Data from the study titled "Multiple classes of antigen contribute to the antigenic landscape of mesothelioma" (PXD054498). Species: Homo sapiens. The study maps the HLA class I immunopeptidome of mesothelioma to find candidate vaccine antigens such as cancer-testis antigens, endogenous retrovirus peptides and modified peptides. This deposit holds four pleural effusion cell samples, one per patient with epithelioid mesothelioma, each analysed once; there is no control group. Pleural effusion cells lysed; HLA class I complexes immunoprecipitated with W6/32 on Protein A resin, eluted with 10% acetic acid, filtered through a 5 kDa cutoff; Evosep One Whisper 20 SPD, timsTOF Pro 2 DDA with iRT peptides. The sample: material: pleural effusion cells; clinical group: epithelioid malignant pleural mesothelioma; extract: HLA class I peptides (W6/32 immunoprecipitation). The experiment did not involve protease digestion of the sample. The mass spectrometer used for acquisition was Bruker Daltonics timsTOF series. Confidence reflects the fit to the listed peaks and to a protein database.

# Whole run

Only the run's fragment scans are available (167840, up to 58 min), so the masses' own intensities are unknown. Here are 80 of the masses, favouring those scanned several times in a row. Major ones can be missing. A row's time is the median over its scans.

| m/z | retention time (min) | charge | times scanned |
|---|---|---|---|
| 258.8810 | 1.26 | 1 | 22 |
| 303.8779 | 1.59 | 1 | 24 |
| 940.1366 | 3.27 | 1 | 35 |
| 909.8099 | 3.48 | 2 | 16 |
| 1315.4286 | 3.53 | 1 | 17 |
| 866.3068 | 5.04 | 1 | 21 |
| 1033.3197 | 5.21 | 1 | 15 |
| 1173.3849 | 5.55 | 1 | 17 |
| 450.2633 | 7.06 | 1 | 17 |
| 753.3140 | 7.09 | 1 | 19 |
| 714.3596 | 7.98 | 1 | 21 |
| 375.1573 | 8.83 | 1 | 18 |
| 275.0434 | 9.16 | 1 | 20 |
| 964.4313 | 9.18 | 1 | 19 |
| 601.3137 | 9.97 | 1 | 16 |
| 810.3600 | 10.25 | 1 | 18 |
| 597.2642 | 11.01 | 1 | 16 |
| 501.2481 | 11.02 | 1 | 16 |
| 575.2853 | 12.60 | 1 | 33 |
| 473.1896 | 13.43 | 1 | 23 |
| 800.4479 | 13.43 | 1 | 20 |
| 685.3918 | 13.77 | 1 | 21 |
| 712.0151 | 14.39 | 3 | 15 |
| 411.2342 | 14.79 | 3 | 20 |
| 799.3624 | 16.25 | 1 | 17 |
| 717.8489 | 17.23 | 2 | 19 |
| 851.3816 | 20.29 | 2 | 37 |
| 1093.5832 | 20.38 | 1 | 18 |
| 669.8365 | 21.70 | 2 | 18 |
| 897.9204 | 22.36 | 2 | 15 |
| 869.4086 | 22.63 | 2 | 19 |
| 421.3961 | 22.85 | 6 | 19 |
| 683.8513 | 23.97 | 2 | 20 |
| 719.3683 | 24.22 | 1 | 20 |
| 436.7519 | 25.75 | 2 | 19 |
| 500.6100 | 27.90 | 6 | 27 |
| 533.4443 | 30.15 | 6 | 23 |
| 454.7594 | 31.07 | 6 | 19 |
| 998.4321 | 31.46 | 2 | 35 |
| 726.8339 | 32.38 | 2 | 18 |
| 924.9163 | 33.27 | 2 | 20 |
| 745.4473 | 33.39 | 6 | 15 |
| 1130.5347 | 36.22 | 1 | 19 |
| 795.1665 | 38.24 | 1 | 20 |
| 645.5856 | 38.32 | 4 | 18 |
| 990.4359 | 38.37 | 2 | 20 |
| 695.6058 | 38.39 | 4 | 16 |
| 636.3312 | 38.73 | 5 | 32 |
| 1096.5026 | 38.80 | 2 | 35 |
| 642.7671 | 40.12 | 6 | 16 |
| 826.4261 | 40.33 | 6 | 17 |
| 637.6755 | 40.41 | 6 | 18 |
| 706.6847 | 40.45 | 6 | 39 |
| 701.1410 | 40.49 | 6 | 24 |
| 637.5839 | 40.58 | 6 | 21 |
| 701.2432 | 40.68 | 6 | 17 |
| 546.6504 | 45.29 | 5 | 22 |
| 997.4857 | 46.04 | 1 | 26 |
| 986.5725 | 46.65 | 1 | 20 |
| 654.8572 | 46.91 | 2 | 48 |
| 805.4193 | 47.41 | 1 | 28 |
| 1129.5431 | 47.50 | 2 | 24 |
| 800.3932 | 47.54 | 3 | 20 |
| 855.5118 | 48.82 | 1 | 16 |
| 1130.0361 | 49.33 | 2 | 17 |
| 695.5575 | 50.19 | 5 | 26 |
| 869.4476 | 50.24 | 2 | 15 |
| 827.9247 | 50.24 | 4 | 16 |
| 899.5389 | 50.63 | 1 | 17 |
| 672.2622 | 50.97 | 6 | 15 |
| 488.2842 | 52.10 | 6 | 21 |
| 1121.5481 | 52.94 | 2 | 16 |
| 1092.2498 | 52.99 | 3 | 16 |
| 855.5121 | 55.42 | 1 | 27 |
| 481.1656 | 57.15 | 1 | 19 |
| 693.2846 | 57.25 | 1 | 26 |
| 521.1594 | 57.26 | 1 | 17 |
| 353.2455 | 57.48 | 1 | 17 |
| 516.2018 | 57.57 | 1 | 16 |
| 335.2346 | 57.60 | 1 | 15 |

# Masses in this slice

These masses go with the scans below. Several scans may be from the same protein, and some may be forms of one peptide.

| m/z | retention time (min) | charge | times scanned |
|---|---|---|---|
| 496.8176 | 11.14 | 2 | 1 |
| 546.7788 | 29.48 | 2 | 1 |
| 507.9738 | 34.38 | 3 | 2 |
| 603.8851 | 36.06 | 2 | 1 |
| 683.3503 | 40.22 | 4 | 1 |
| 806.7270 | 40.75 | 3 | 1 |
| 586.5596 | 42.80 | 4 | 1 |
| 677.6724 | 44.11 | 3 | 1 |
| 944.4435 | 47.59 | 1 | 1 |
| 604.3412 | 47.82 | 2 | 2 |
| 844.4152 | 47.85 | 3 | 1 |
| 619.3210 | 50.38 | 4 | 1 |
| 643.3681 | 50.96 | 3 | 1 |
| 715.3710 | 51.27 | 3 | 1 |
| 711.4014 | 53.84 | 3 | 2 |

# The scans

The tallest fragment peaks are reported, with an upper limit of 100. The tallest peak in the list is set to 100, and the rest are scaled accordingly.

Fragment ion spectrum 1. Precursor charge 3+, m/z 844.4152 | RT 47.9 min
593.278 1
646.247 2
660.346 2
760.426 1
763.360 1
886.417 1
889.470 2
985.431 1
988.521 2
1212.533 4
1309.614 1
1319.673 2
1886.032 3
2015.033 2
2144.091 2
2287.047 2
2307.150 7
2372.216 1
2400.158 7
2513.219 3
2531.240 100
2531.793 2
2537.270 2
Explained peaks: 760.43 (y6); 889.47 (y7); 988.52 (y8); 1319.67 (y11); 660.35 (y11(2+)); 1886.03 (y17); 2015.03 (y18); 2144.09 (y19); 2307.15 (y20); 646.25 (b5); 985.43 (b9); 1212.53 (b11); 1309.61 (b12); 886.42 (b16(2+)); 2287.05 (b20); 2400.16 (b21); 763.36 (b14-H2O(2+)); 2531.24 (prec)
Candidate: SHYEEGPGKNLPFSVENKWSLL, 99%

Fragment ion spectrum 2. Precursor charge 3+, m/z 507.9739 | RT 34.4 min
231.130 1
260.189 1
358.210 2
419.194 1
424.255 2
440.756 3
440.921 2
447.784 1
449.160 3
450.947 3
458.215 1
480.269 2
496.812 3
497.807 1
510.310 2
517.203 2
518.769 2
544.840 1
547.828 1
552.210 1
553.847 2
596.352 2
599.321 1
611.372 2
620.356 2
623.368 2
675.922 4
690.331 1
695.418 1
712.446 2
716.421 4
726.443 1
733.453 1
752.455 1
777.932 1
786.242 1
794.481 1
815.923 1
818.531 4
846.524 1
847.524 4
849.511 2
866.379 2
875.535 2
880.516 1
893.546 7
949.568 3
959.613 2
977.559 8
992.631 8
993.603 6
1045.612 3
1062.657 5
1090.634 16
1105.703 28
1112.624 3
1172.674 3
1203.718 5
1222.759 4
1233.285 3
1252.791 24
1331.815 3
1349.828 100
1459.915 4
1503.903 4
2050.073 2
Explained peaks: 260.19 (y2); 794.48 (y6); 893.55 (y7); 992.63 (y8); 496.81 (y8(2+)); 1105.70 (y9); 1252.79 (y10); 1349.83 (y11); 544.84 (y9-NH3(2+)); 611.37 (b6-H2O); 623.37 (b11-NH3(2+)); 358.21 (internal PFL); 712.45 (internal PFLVVR)
Candidate: ATPFLVVRHQLLK, 99%

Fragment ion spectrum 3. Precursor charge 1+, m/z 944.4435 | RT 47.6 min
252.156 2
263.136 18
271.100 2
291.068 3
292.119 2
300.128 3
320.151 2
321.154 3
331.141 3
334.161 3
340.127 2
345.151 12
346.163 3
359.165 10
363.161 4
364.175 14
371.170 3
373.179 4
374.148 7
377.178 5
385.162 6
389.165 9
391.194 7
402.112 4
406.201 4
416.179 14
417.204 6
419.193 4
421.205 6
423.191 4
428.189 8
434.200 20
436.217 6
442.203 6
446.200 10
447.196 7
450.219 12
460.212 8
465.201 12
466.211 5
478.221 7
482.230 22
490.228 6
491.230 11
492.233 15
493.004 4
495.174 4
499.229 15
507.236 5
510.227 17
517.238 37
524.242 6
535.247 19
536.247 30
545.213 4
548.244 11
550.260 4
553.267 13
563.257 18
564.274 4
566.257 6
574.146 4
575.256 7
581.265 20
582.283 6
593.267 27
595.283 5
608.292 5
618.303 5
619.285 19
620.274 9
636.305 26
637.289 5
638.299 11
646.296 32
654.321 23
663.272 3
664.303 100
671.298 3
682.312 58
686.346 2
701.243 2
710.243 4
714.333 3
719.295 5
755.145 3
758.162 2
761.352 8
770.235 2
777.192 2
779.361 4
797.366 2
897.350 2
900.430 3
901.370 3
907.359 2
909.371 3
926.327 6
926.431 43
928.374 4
Explained peaks: 263.14 (y2); 364.18 (y3); 582.28 (y5); 797.37 (y8); 292.12 (b3); 363.16 (b4); 510.23 (b5); 581.27 (b6); 682.31 (b7); 779.36 (b8); 417.20 (y4-H2O); 564.27 (y5-H2O); 345.15 (b4-H2O); 563.26 (b6-H2O); 664.30 (b7-H2O); 761.35 (b8-H2O); 482.23 (a5); 553.27 (a6); 654.32 (a7); 926.43 (prec-H2O); 320.15 (internal FAT); 377.18 (internal SAFA); 391.19 (internal AFAT)
Candidate: FGSAFATPF, 99%

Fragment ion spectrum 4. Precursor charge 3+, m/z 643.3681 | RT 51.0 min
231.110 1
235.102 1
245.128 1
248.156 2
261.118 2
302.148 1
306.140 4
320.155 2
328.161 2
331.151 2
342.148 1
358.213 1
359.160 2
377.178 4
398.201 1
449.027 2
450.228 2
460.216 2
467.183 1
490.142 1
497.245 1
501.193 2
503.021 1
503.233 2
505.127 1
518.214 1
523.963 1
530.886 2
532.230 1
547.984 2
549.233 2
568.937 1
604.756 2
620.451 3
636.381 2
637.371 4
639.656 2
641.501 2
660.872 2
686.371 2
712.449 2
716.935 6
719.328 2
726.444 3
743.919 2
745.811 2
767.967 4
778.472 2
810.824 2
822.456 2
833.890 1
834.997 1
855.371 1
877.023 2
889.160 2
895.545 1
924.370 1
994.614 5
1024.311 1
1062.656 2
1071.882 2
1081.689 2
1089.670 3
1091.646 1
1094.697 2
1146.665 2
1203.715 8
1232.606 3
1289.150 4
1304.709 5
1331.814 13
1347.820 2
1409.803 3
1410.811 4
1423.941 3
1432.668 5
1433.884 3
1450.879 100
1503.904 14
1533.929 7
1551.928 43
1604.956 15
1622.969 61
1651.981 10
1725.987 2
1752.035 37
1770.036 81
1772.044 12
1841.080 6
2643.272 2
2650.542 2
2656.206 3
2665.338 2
Explained peaks: 248.16 (y2); 895.55 (y7); 994.61 (y8); 1450.88 (y12); 1551.93 (y13); 1622.97 (y14); 1770.04 (y15); 1841.08 (y16); 306.14 (b3); 377.18 (b4); 716.94 (y12-H2O(2+)); 1533.93 (y13-H2O); 767.97 (y13-NH3(2+)); 1604.96 (y14-H2O); 1752.04 (y15-H2O); 877.02 (y15-NH3(2+)); 460.22 (b5-H2O); 637.37 (prec-H2O(3+)); 245.13 (internal PF); 302.15 (internal FAT-H2O); 320.16 (internal FAT); 358.21 (internal PFL); 712.45 (internal PFLVVR)
Candidate: SAFATPFLVVRHQLLKT, 99%

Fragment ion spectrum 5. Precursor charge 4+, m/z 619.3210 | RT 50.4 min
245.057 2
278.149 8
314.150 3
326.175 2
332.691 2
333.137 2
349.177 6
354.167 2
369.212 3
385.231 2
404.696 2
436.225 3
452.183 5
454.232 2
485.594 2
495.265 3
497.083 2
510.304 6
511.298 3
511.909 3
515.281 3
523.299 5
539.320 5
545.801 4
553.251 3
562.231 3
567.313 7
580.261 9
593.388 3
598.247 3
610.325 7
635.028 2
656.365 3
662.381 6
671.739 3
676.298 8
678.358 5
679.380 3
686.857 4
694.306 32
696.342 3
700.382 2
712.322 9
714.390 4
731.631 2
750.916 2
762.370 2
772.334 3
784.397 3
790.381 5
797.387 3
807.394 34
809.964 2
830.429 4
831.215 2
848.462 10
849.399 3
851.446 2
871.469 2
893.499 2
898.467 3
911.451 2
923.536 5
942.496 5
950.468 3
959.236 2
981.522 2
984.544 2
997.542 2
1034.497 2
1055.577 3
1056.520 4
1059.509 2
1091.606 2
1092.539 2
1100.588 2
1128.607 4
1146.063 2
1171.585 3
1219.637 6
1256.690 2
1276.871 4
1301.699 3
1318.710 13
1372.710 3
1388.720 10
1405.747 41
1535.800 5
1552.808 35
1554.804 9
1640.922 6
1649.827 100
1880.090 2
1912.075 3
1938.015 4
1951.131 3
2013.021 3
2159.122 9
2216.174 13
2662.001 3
Explained peaks: 278.15 (y2); 349.18 (y3); 662.38 (y6); 848.46 (y7); 545.80 (y9(2+)); 1219.64 (y10); 610.33 (y10(2+)); 1318.71 (y11); 1405.75 (y12); 1552.81 (y13); 1649.83 (y14); 2159.12 (y19); 2216.17 (y20); 712.32 (b7); 950.47 (b17(2+)); 2013.02 (b18); 830.43 (y7-H2O); 1301.70 (y11-NH3); 1388.72 (y12-NH3); 1535.80 (y13-NH3); 452.18 (b5-H2O); 580.26 (b6-H2O); 694.31 (b7-H2O); 807.39 (b8-H2O); 404.70 (b8-NH3(2+)); 510.30 (internal PGKNL)
Candidate: EEGPGKNLPFSVENKWSLLAKM, 99%

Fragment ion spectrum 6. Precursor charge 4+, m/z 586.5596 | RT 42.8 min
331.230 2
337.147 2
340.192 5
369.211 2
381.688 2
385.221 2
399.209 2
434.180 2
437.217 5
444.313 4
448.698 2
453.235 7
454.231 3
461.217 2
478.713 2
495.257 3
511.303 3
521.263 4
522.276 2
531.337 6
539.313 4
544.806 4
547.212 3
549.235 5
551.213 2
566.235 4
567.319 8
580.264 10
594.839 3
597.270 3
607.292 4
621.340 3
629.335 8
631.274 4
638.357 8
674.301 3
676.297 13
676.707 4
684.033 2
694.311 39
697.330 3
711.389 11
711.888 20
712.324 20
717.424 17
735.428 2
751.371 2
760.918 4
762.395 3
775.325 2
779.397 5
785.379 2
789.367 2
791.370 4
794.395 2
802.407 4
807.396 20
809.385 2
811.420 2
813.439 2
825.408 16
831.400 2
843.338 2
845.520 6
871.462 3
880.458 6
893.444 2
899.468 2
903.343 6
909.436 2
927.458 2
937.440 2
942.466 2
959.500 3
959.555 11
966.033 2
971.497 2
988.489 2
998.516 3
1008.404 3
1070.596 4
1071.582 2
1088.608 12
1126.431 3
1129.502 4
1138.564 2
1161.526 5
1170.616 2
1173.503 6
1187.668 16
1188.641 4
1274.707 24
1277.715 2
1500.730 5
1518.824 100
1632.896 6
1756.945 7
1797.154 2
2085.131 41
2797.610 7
Compared with scan 5, this peptide measures about 131.05 Da lighter. Shared peaks include scan 5's b7. Moved by the same mass, divided by the ion's charge: that scan's y6 to 531.34 (y5 here), y7 to 717.42 (y6 here), y10 to 1088.61 (y9 here), y10(2+) to 544.81 (y9(2+) here), y11 to 1187.67 (y10 here).
Explained peaks: 331.23 (y3); 444.31 (y4); 531.34 (y5); 717.42 (y6); 845.52 (y7); 959.56 (y8); 1088.61 (y9); 544.81 (y9(2+)); 1187.67 (y10); 1274.71 (y11); 711.39 (y12(2+)); 1518.82 (y13); 966.03 (y17(2+)); 676.71 (y18(3+)); 2085.13 (y19); 712.32 (b7); 825.41 (b8); 1070.60 (y9-H2O); 1071.58 (y9-NH3); 629.34 (y11-NH3(2+)); 580.26 (b6-H2O); 694.31 (b7-H2O); 807.40 (b8-H2O); 1138.56 (b11-H2O); 340.19 (internal GPGK); 674.30 (internal PFSVEN)
Candidate: EEGPGKNLPFSVENKWSLLAK, 99%

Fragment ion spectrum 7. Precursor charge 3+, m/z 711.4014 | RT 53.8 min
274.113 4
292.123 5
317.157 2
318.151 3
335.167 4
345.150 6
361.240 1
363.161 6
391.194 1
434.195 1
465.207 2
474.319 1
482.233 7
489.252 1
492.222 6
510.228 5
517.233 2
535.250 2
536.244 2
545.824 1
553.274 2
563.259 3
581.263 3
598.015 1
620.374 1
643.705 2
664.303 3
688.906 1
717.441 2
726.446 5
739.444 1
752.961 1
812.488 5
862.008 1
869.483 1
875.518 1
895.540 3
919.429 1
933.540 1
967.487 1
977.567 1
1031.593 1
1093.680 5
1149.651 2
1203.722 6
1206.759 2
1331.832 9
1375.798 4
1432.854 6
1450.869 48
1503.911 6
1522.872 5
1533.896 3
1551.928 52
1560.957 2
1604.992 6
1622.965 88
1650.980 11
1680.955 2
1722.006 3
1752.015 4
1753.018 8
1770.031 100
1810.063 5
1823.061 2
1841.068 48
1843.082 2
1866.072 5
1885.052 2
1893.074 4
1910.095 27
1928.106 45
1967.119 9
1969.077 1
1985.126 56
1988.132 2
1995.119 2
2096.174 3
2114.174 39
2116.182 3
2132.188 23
Relative to scan 4, this peptide measures about 204.10 Da heavier. Recurring here: scan 4's y7, y12, y13, y14, y15 and y16. Moved by the same mass: that scan's b3 to 510.23 (b5 here).
Explained peaks: 361.24 (y3); 474.32 (y4); 739.44 (y6); 895.54 (y7); 1093.68 (y9); 1206.76 (y10); 1450.87 (y12); 1551.93 (y13); 1622.97 (y14); 1770.03 (y15); 1841.07 (y16); 1928.11 (y17); 1985.13 (y18); 292.12 (b3); 363.16 (b4); 510.23 (b5); 581.26 (b6); 1885.05 (b17); 977.57 (y8-NH3); 1432.85 (y12-H2O); 717.44 (y12-NH3(2+)); 1533.90 (y13-H2O); 1604.99 (y14-H2O); 1752.02 (y15-H2O); 1753.02 (y15-NH3); 1823.06 (y16-H2O); 1910.10 (y17-H2O); 1967.12 (y18-H2O); 274.11 (b3-H2O); 345.15 (b4-H2O); 492.22 (b5-H2O); 563.26 (b6-H2O); 664.30 (b7-H2O); 1995.12 (b18-H2O); 335.17 (a4); 482.23 (a5); 553.27 (a6); 2132.19 (prec); 391.19 (internal AFAT)
Candidate: FGSAFATPFLVVRHQLLKT, 99%

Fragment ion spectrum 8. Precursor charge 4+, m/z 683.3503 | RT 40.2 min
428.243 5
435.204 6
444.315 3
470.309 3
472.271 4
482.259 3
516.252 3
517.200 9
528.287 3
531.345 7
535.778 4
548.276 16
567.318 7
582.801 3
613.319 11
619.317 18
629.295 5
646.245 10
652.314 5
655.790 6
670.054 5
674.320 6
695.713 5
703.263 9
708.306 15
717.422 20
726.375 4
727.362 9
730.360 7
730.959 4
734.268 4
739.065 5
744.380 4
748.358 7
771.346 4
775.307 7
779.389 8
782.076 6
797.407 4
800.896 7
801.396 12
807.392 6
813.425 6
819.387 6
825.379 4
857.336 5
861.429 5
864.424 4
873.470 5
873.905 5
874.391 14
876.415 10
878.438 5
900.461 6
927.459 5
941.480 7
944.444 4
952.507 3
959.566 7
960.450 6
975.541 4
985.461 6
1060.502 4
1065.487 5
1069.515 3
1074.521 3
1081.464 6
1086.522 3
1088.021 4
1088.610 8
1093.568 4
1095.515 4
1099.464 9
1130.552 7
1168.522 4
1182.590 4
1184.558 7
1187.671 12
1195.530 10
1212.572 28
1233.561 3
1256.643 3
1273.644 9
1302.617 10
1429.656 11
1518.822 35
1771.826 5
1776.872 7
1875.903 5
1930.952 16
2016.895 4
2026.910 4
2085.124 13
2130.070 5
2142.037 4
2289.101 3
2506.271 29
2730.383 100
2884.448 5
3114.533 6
Relative to scan 1, this peptide measures about 199.15 Da heavier. Recurring here: that scan's b5. Shifted by that mass: scan 1's y6 to 959.57 (y8 here), y7 to 1088.61 (y9 here), y8 to 1187.67 (y10 here), y11 to 1518.82 (y13 here), y20 to 2506.27 (y22 here).
Explained peaks: 444.32 (y4); 531.35 (y5); 717.42 (y6); 959.57 (y8); 1088.61 (y9); 1187.67 (y10); 1518.82 (y13); 873.47 (y15(2+)); 2085.12 (y19); 695.71 (y19(3+)); 2506.27 (y22); 517.20 (b4); 646.25 (b5); 703.26 (b6); 857.34 (b8); 985.46 (b9); 1099.46 (b10); 1212.57 (b11); 548.28 (b15(3+)); 1771.83 (b16); 629.30 (b17(3+)); 1081.46 (b10-H2O); 1195.53 (b11-NH3); 1184.56 (a11); 2730.38 (prec); 516.25 (internal NKWS)
Candidate: SHYEEGPGKNLPFSVENKWSLLAK, 99%

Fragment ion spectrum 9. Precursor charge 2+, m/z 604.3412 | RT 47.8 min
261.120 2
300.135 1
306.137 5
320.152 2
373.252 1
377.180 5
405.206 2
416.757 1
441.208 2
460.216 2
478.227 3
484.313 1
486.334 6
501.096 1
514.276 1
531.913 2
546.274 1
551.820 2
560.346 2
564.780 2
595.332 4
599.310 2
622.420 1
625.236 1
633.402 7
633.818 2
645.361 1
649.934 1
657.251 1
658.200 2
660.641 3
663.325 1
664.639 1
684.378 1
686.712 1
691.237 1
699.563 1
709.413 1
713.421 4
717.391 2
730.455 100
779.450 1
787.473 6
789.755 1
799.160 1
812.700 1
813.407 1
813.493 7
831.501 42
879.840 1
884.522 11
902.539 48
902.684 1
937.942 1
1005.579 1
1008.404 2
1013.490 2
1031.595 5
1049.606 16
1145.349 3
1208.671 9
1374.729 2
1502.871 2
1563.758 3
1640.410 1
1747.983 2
Against scan 4, this peptide measures about 720.41 Da lighter. The peaks in common include that scan's b4. Shifted by that mass: that scan's y12 to 730.46 (y6 here), y13 to 831.50 (y7 here), y14 to 902.54 (y8 here), y15 to 1049.61 (y9 here).
Explained peaks: 373.25 (y3); 486.33 (y4); 633.40 (y5); 730.46 (y6); 831.50 (y7); 902.54 (y8); 1049.61 (y9); 377.18 (b4); 478.23 (b5); 713.42 (y6-NH3); 813.49 (y7-H2O); 884.52 (y8-H2O); 1031.60 (y9-H2O); 551.82 (y10-H2O(2+)); 460.22 (b5-H2O); 595.33 (prec-H2O(2+)); 320.15 (internal FAT)
Candidate: SAFATPFLVVR, 99%

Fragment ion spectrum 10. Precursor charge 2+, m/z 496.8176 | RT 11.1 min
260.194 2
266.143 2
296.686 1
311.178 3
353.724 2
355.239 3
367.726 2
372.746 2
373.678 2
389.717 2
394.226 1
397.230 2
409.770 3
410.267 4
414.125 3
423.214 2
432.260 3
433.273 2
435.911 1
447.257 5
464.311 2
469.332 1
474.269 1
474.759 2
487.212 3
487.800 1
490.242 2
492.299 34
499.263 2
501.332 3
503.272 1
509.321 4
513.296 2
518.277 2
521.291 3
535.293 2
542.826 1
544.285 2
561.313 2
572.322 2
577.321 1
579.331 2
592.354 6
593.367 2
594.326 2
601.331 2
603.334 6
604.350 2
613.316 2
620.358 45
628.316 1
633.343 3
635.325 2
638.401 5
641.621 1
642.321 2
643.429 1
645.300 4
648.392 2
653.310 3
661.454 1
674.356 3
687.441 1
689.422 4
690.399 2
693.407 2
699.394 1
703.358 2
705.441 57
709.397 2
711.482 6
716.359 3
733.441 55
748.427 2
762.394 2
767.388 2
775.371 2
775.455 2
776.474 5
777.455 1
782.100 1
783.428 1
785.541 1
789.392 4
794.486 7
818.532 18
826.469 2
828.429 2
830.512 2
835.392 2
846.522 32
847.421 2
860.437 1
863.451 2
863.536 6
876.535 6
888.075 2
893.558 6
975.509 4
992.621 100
Against scan 2, this peptide measures about 529.28 Da lighter. Shared peaks include scan 2's y2, y6 and y7.
Explained peaks: 260.19 (y2); 501.33 (y4); 638.40 (y5); 794.49 (y6); 893.56 (y7); 355.24 (b3); 492.30 (b4); 620.36 (b5); 733.44 (b6); 846.52 (b7); 777.46 (y6-NH3); 876.54 (y7-NH3); 603.33 (b5-NH3); 464.31 (a4); 592.35 (a5); 705.44 (a6); 818.53 (a7); 992.62 (prec); 521.29 (internal VRHQ); 593.37 (a5 13C)
Candidate: VVRHQLLK, 99%

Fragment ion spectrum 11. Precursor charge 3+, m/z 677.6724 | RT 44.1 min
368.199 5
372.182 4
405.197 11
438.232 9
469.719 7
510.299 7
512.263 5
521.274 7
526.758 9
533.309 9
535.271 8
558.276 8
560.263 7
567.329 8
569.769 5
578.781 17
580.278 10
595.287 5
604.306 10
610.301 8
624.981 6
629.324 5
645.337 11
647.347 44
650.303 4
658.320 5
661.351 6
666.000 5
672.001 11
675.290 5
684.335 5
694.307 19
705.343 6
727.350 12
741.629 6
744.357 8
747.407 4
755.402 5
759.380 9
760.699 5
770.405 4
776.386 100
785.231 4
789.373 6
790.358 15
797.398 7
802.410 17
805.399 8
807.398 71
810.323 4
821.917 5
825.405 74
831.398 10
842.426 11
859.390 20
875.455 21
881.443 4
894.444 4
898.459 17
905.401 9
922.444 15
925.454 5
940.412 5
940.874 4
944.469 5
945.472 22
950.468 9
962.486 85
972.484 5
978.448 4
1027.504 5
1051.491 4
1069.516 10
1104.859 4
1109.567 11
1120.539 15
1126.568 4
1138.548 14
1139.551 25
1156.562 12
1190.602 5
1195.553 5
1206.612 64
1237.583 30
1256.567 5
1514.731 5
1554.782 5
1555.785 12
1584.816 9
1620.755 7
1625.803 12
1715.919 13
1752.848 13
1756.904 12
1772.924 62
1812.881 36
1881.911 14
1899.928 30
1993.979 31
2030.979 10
Against scan 6, the neutral mass is about 312.21 Da lighter. The peaks in common include that scan's b8. Shifted by that mass: scan 6's y7 to 533.31 (y4 here), y8 to 647.35 (y5 here), y9 to 776.39 (y6 here), y10 to 875.46 (y7 here), y11 to 962.49 (y8 here).
Explained peaks: 533.31 (y4); 647.35 (y5); 776.39 (y6); 875.46 (y7); 438.23 (y7(2+)); 962.49 (y8); 1109.57 (y9); 1206.61 (y10); 1715.92 (y15); 1772.92 (y16); 825.41 (b8); 922.44 (b9); 1069.52 (b10); 535.27 (b10(2+)); 1156.56 (b11); 578.78 (b11(2+)); 1812.88 (b16); 1899.93 (b17); 950.47 (b17(2+)); 629.32 (y5-H2O); 759.38 (y6-NH3); 944.47 (y8-H2O); 945.47 (y8-NH3); 595.29 (y10-NH3(2+)); 580.28 (b6-H2O); 694.31 (b7-H2O); 807.40 (b8-H2O); 1051.49 (b10-H2O); 526.76 (b10-NH3(2+)); 1138.55 (b11-H2O); 1139.55 (b11-NH3); 569.77 (b11-H2O(2+)); 1237.58 (b12-H2O); 684.34 (b13-NH3(2+)); 805.40 (b15-NH3(2+)); 1881.91 (b17-H2O); 672.00 (prec-NH3(3+)); 372.18 (internal ENK); 510.30 (internal PGKNL); 560.26 (internal PFSVE)
Candidate: EEGPGKNLPFSVENKWSL, 99%

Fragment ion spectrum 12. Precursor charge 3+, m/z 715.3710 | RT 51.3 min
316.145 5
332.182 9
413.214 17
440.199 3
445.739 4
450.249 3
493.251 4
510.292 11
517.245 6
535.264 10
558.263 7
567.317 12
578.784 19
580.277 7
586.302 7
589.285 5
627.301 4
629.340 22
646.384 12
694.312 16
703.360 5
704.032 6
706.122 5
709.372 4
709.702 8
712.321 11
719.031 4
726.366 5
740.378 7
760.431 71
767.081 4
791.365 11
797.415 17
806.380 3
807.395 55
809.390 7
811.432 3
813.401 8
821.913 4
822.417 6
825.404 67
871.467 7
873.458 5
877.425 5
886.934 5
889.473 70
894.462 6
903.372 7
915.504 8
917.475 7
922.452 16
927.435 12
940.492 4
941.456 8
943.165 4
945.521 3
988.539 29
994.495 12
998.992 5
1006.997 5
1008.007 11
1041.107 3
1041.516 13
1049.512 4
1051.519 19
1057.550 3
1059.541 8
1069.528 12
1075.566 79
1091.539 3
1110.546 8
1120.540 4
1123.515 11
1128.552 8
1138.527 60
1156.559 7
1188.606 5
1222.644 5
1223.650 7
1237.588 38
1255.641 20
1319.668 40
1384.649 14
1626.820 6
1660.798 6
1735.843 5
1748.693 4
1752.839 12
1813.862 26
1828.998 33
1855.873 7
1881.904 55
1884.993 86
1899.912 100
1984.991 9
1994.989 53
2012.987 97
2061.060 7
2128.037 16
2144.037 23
Against scan 11, this peptide measures about 113.10 Da heavier. The peaks in common include that scan's b8, b9, b10, b10(2+), b11, b11(2+) and b17. Moved by the same mass, divided by the ion's charge: scan 11's b17(2+) to 1007.00 (b18(2+) here), y5 to 760.43 (y6 here), y6 to 889.47 (y7 here), y7 to 988.54 (y8 here), y8 to 1075.57 (y9 here).
Explained peaks: 646.38 (y5); 760.43 (y6); 889.47 (y7); 988.54 (y8); 1075.57 (y9); 1222.64 (y10); 1319.67 (y11); 1829.00 (y16); 629.34 (y17(3+)); 1008.01 (y18(2+)); 712.32 (b7); 825.40 (b8); 413.21 (b8(2+)); 922.45 (b9); 1069.53 (b10); 535.26 (b10(2+)); 1156.56 (b11); 578.78 (b11(2+)); 1255.64 (b12); 1384.65 (b13); 1626.82 (b15); 1899.91 (b17); 2012.99 (b18); 1007.00 (b18(2+)); 871.47 (y7-H2O); 1057.55 (y9-H2O); 580.28 (b6-H2O); 694.31 (b7-H2O); 807.40 (b8-H2O); 1051.52 (b10-H2O); 1138.53 (b11-H2O); 1237.59 (b12-H2O); 1881.90 (b17-H2O); 941.46 (b17-H2O(2+)); 1994.99 (b18-H2O); 797.42 (a8); 894.46 (a9); 1041.52 (a10); 1128.55 (a11); 1984.99 (a18); 709.37 (prec-H2O(3+)); 709.70 (prec-NH3(3+)); 316.15 (internal SVE); 510.29 (internal PGKNL); 558.26 (internal ENKW); 1223.65 (y10 13C)
Candidate: EEGPGKNLPFSVENKWSLL, 99%

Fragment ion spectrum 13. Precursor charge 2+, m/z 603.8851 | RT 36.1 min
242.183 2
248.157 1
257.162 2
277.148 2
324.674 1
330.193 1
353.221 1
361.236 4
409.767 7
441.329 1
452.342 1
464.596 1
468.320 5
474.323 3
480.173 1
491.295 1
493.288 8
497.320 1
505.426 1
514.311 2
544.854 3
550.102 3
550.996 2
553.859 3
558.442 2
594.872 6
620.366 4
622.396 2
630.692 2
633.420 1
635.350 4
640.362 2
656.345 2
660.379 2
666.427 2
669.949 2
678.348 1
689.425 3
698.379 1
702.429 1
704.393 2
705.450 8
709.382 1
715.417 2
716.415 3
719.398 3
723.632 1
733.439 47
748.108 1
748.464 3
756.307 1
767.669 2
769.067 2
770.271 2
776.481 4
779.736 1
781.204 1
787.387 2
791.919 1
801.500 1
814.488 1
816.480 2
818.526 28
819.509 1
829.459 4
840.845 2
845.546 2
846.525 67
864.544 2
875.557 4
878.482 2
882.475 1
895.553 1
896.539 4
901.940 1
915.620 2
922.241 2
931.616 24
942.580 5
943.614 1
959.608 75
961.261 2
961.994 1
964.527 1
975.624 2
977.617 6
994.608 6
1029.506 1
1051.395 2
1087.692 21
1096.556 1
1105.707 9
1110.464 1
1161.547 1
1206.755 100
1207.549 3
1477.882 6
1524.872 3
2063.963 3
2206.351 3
Against scan 4, this peptide measures about 721.33 Da lighter. The peaks in common include that scan's y2, y7 and y8.
Explained peaks: 248.16 (y2); 361.24 (y3); 474.32 (y4); 895.55 (y7); 994.61 (y8); 468.32 (b4); 733.44 (b6); 846.53 (b7); 959.61 (b8); 1087.69 (b9); 715.42 (b6-H2O); 716.42 (b6-NH3); 942.58 (b8-NH3); 705.45 (a6); 818.53 (a7); 931.62 (a8); 594.87 (prec-H2O(2+)); 1206.76 (prec); 242.18 (internal LK)
Candidate: LVVRHQLLKT, 99%

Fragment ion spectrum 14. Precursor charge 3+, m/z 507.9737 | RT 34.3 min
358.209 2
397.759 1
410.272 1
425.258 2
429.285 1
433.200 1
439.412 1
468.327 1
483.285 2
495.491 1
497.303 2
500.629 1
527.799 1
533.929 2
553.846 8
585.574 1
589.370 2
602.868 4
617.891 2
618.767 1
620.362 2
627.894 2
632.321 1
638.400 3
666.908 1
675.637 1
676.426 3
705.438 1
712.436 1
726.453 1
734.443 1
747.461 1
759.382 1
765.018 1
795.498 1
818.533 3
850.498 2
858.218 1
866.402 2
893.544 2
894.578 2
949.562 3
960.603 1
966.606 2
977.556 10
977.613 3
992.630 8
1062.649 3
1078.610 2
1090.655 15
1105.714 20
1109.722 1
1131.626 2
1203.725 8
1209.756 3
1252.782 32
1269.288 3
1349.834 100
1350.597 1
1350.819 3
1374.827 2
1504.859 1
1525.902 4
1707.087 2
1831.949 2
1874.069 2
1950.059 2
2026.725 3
The same precursor as scan 2 and at about the same time. The peaks in common include scan 2's y8, y9, y10 and y11.
Explained peaks: 638.40 (y5); 992.63 (y8); 1105.71 (y9); 1252.78 (y10); 1349.83 (y11); 666.91 (y11-NH3(2+)); 1131.63 (b10-H2O); 358.21 (internal PFL); 468.33 (internal LVVR); 712.44 (internal PFLVVR); 1350.82 (y11 13C)
Candidate: ATPFLVVRHQLLK, 99%

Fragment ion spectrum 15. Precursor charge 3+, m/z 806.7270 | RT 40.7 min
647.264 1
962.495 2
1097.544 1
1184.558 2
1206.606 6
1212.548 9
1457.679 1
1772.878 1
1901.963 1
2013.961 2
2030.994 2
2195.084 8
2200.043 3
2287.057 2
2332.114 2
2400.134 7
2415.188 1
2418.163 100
Compared with scan 1, the neutral mass is about 113.06 Da lighter. The peaks in common include that scan's b11 and b20. Moved by the same mass: that scan's y11 to 1206.61 (y10 here), y18 to 1901.96 (y17 here), y19 to 2030.99 (y18 here).
Explained peaks: 962.50 (y8); 1206.61 (y10); 1772.88 (y16); 1901.96 (y17); 2030.99 (y18); 1097.54 (y19(2+)); 1212.55 (b11); 2013.96 (b18); 2200.04 (b19); 2287.06 (b20); 1184.56 (a11); 2418.16 (prec)
Candidate: SHYEEGPGKNLPFSVENKWSL, 90%

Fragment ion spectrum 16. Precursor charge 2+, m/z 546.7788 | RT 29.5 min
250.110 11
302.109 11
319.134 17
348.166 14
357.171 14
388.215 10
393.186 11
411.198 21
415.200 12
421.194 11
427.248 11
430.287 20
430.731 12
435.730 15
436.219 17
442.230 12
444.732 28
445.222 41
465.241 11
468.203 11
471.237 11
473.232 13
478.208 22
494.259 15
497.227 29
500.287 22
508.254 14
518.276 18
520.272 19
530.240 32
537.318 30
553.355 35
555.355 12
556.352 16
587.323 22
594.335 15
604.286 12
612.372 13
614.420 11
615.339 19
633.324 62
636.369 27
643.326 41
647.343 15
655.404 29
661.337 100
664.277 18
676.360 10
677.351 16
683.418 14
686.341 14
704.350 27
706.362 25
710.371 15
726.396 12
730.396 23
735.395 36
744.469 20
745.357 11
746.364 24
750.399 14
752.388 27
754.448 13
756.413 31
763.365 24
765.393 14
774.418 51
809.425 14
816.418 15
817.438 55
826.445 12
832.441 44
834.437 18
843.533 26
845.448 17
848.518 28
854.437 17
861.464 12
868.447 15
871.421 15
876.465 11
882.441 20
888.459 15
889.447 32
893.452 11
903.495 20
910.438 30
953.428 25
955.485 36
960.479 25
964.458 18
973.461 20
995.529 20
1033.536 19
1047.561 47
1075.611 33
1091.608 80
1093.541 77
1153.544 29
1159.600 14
Explained peaks: 319.13 (y2); 854.44 (y7); 955.49 (y8); 411.20 (b4); 661.34 (b6); 774.42 (b7); 888.46 (b8); 444.73 (b8(2+)); 302.11 (y2-NH3); 415.20 (y3-NH3); 765.39 (y6-H2O); 393.19 (b4-H2O); 530.24 (b5-H2O); 643.33 (b6-H2O); 756.41 (b7-H2O); 871.42 (b8-NH3); 435.73 (b8-H2O(2+)); 436.22 (b8-NH3(2+))
Candidate: HTATHLLNW, 99%

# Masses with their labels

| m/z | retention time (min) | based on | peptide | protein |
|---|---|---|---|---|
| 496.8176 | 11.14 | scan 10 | VVRHQLLK | COX7C |
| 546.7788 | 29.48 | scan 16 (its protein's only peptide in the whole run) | HTATHLLNW | AARS2 (rests on one peptide) |
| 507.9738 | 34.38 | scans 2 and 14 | ATPFLVVRHQLLK | COX7C |
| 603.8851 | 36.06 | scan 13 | LVVRHQLLKT | COX7C |
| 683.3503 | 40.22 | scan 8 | SHYEEGPGKNLPFSVENKWSLLAK | COX7C |
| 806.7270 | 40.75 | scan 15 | SHYEEGPGKNLPFSVENKWSL | COX7C |
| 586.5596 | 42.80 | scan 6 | EEGPGKNLPFSVENKWSLLAK | COX7C |
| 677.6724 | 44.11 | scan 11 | EEGPGKNLPFSVENKWSL | COX7C |
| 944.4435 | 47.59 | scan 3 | FGSAFATPF | COX7C |
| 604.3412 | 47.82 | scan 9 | SAFATPFLVVR | COX7C |
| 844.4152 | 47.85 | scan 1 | SHYEEGPGKNLPFSVENKWSLL | COX7C |
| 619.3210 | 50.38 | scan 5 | EEGPGKNLPFSVENKWSLLAKM | COX7C |
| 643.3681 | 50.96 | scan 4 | SAFATPFLVVRHQLLKT | COX7C |
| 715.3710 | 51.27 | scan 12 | EEGPGKNLPFSVENKWSLL | COX7C |
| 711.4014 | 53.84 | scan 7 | FGSAFATPFLVVRHQLLKT | COX7C |

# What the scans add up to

- Scans 1, 2, 3, 4, 5, 6, 7, 8, 9, 10, 11, 12, 13, 14 and 15: 14 peptides of Cytochrome c oxidase subunit 7C, mitochondrial (COX7C, P15954). These scans cover residues 17-41 and 45-63 of its 63 residues.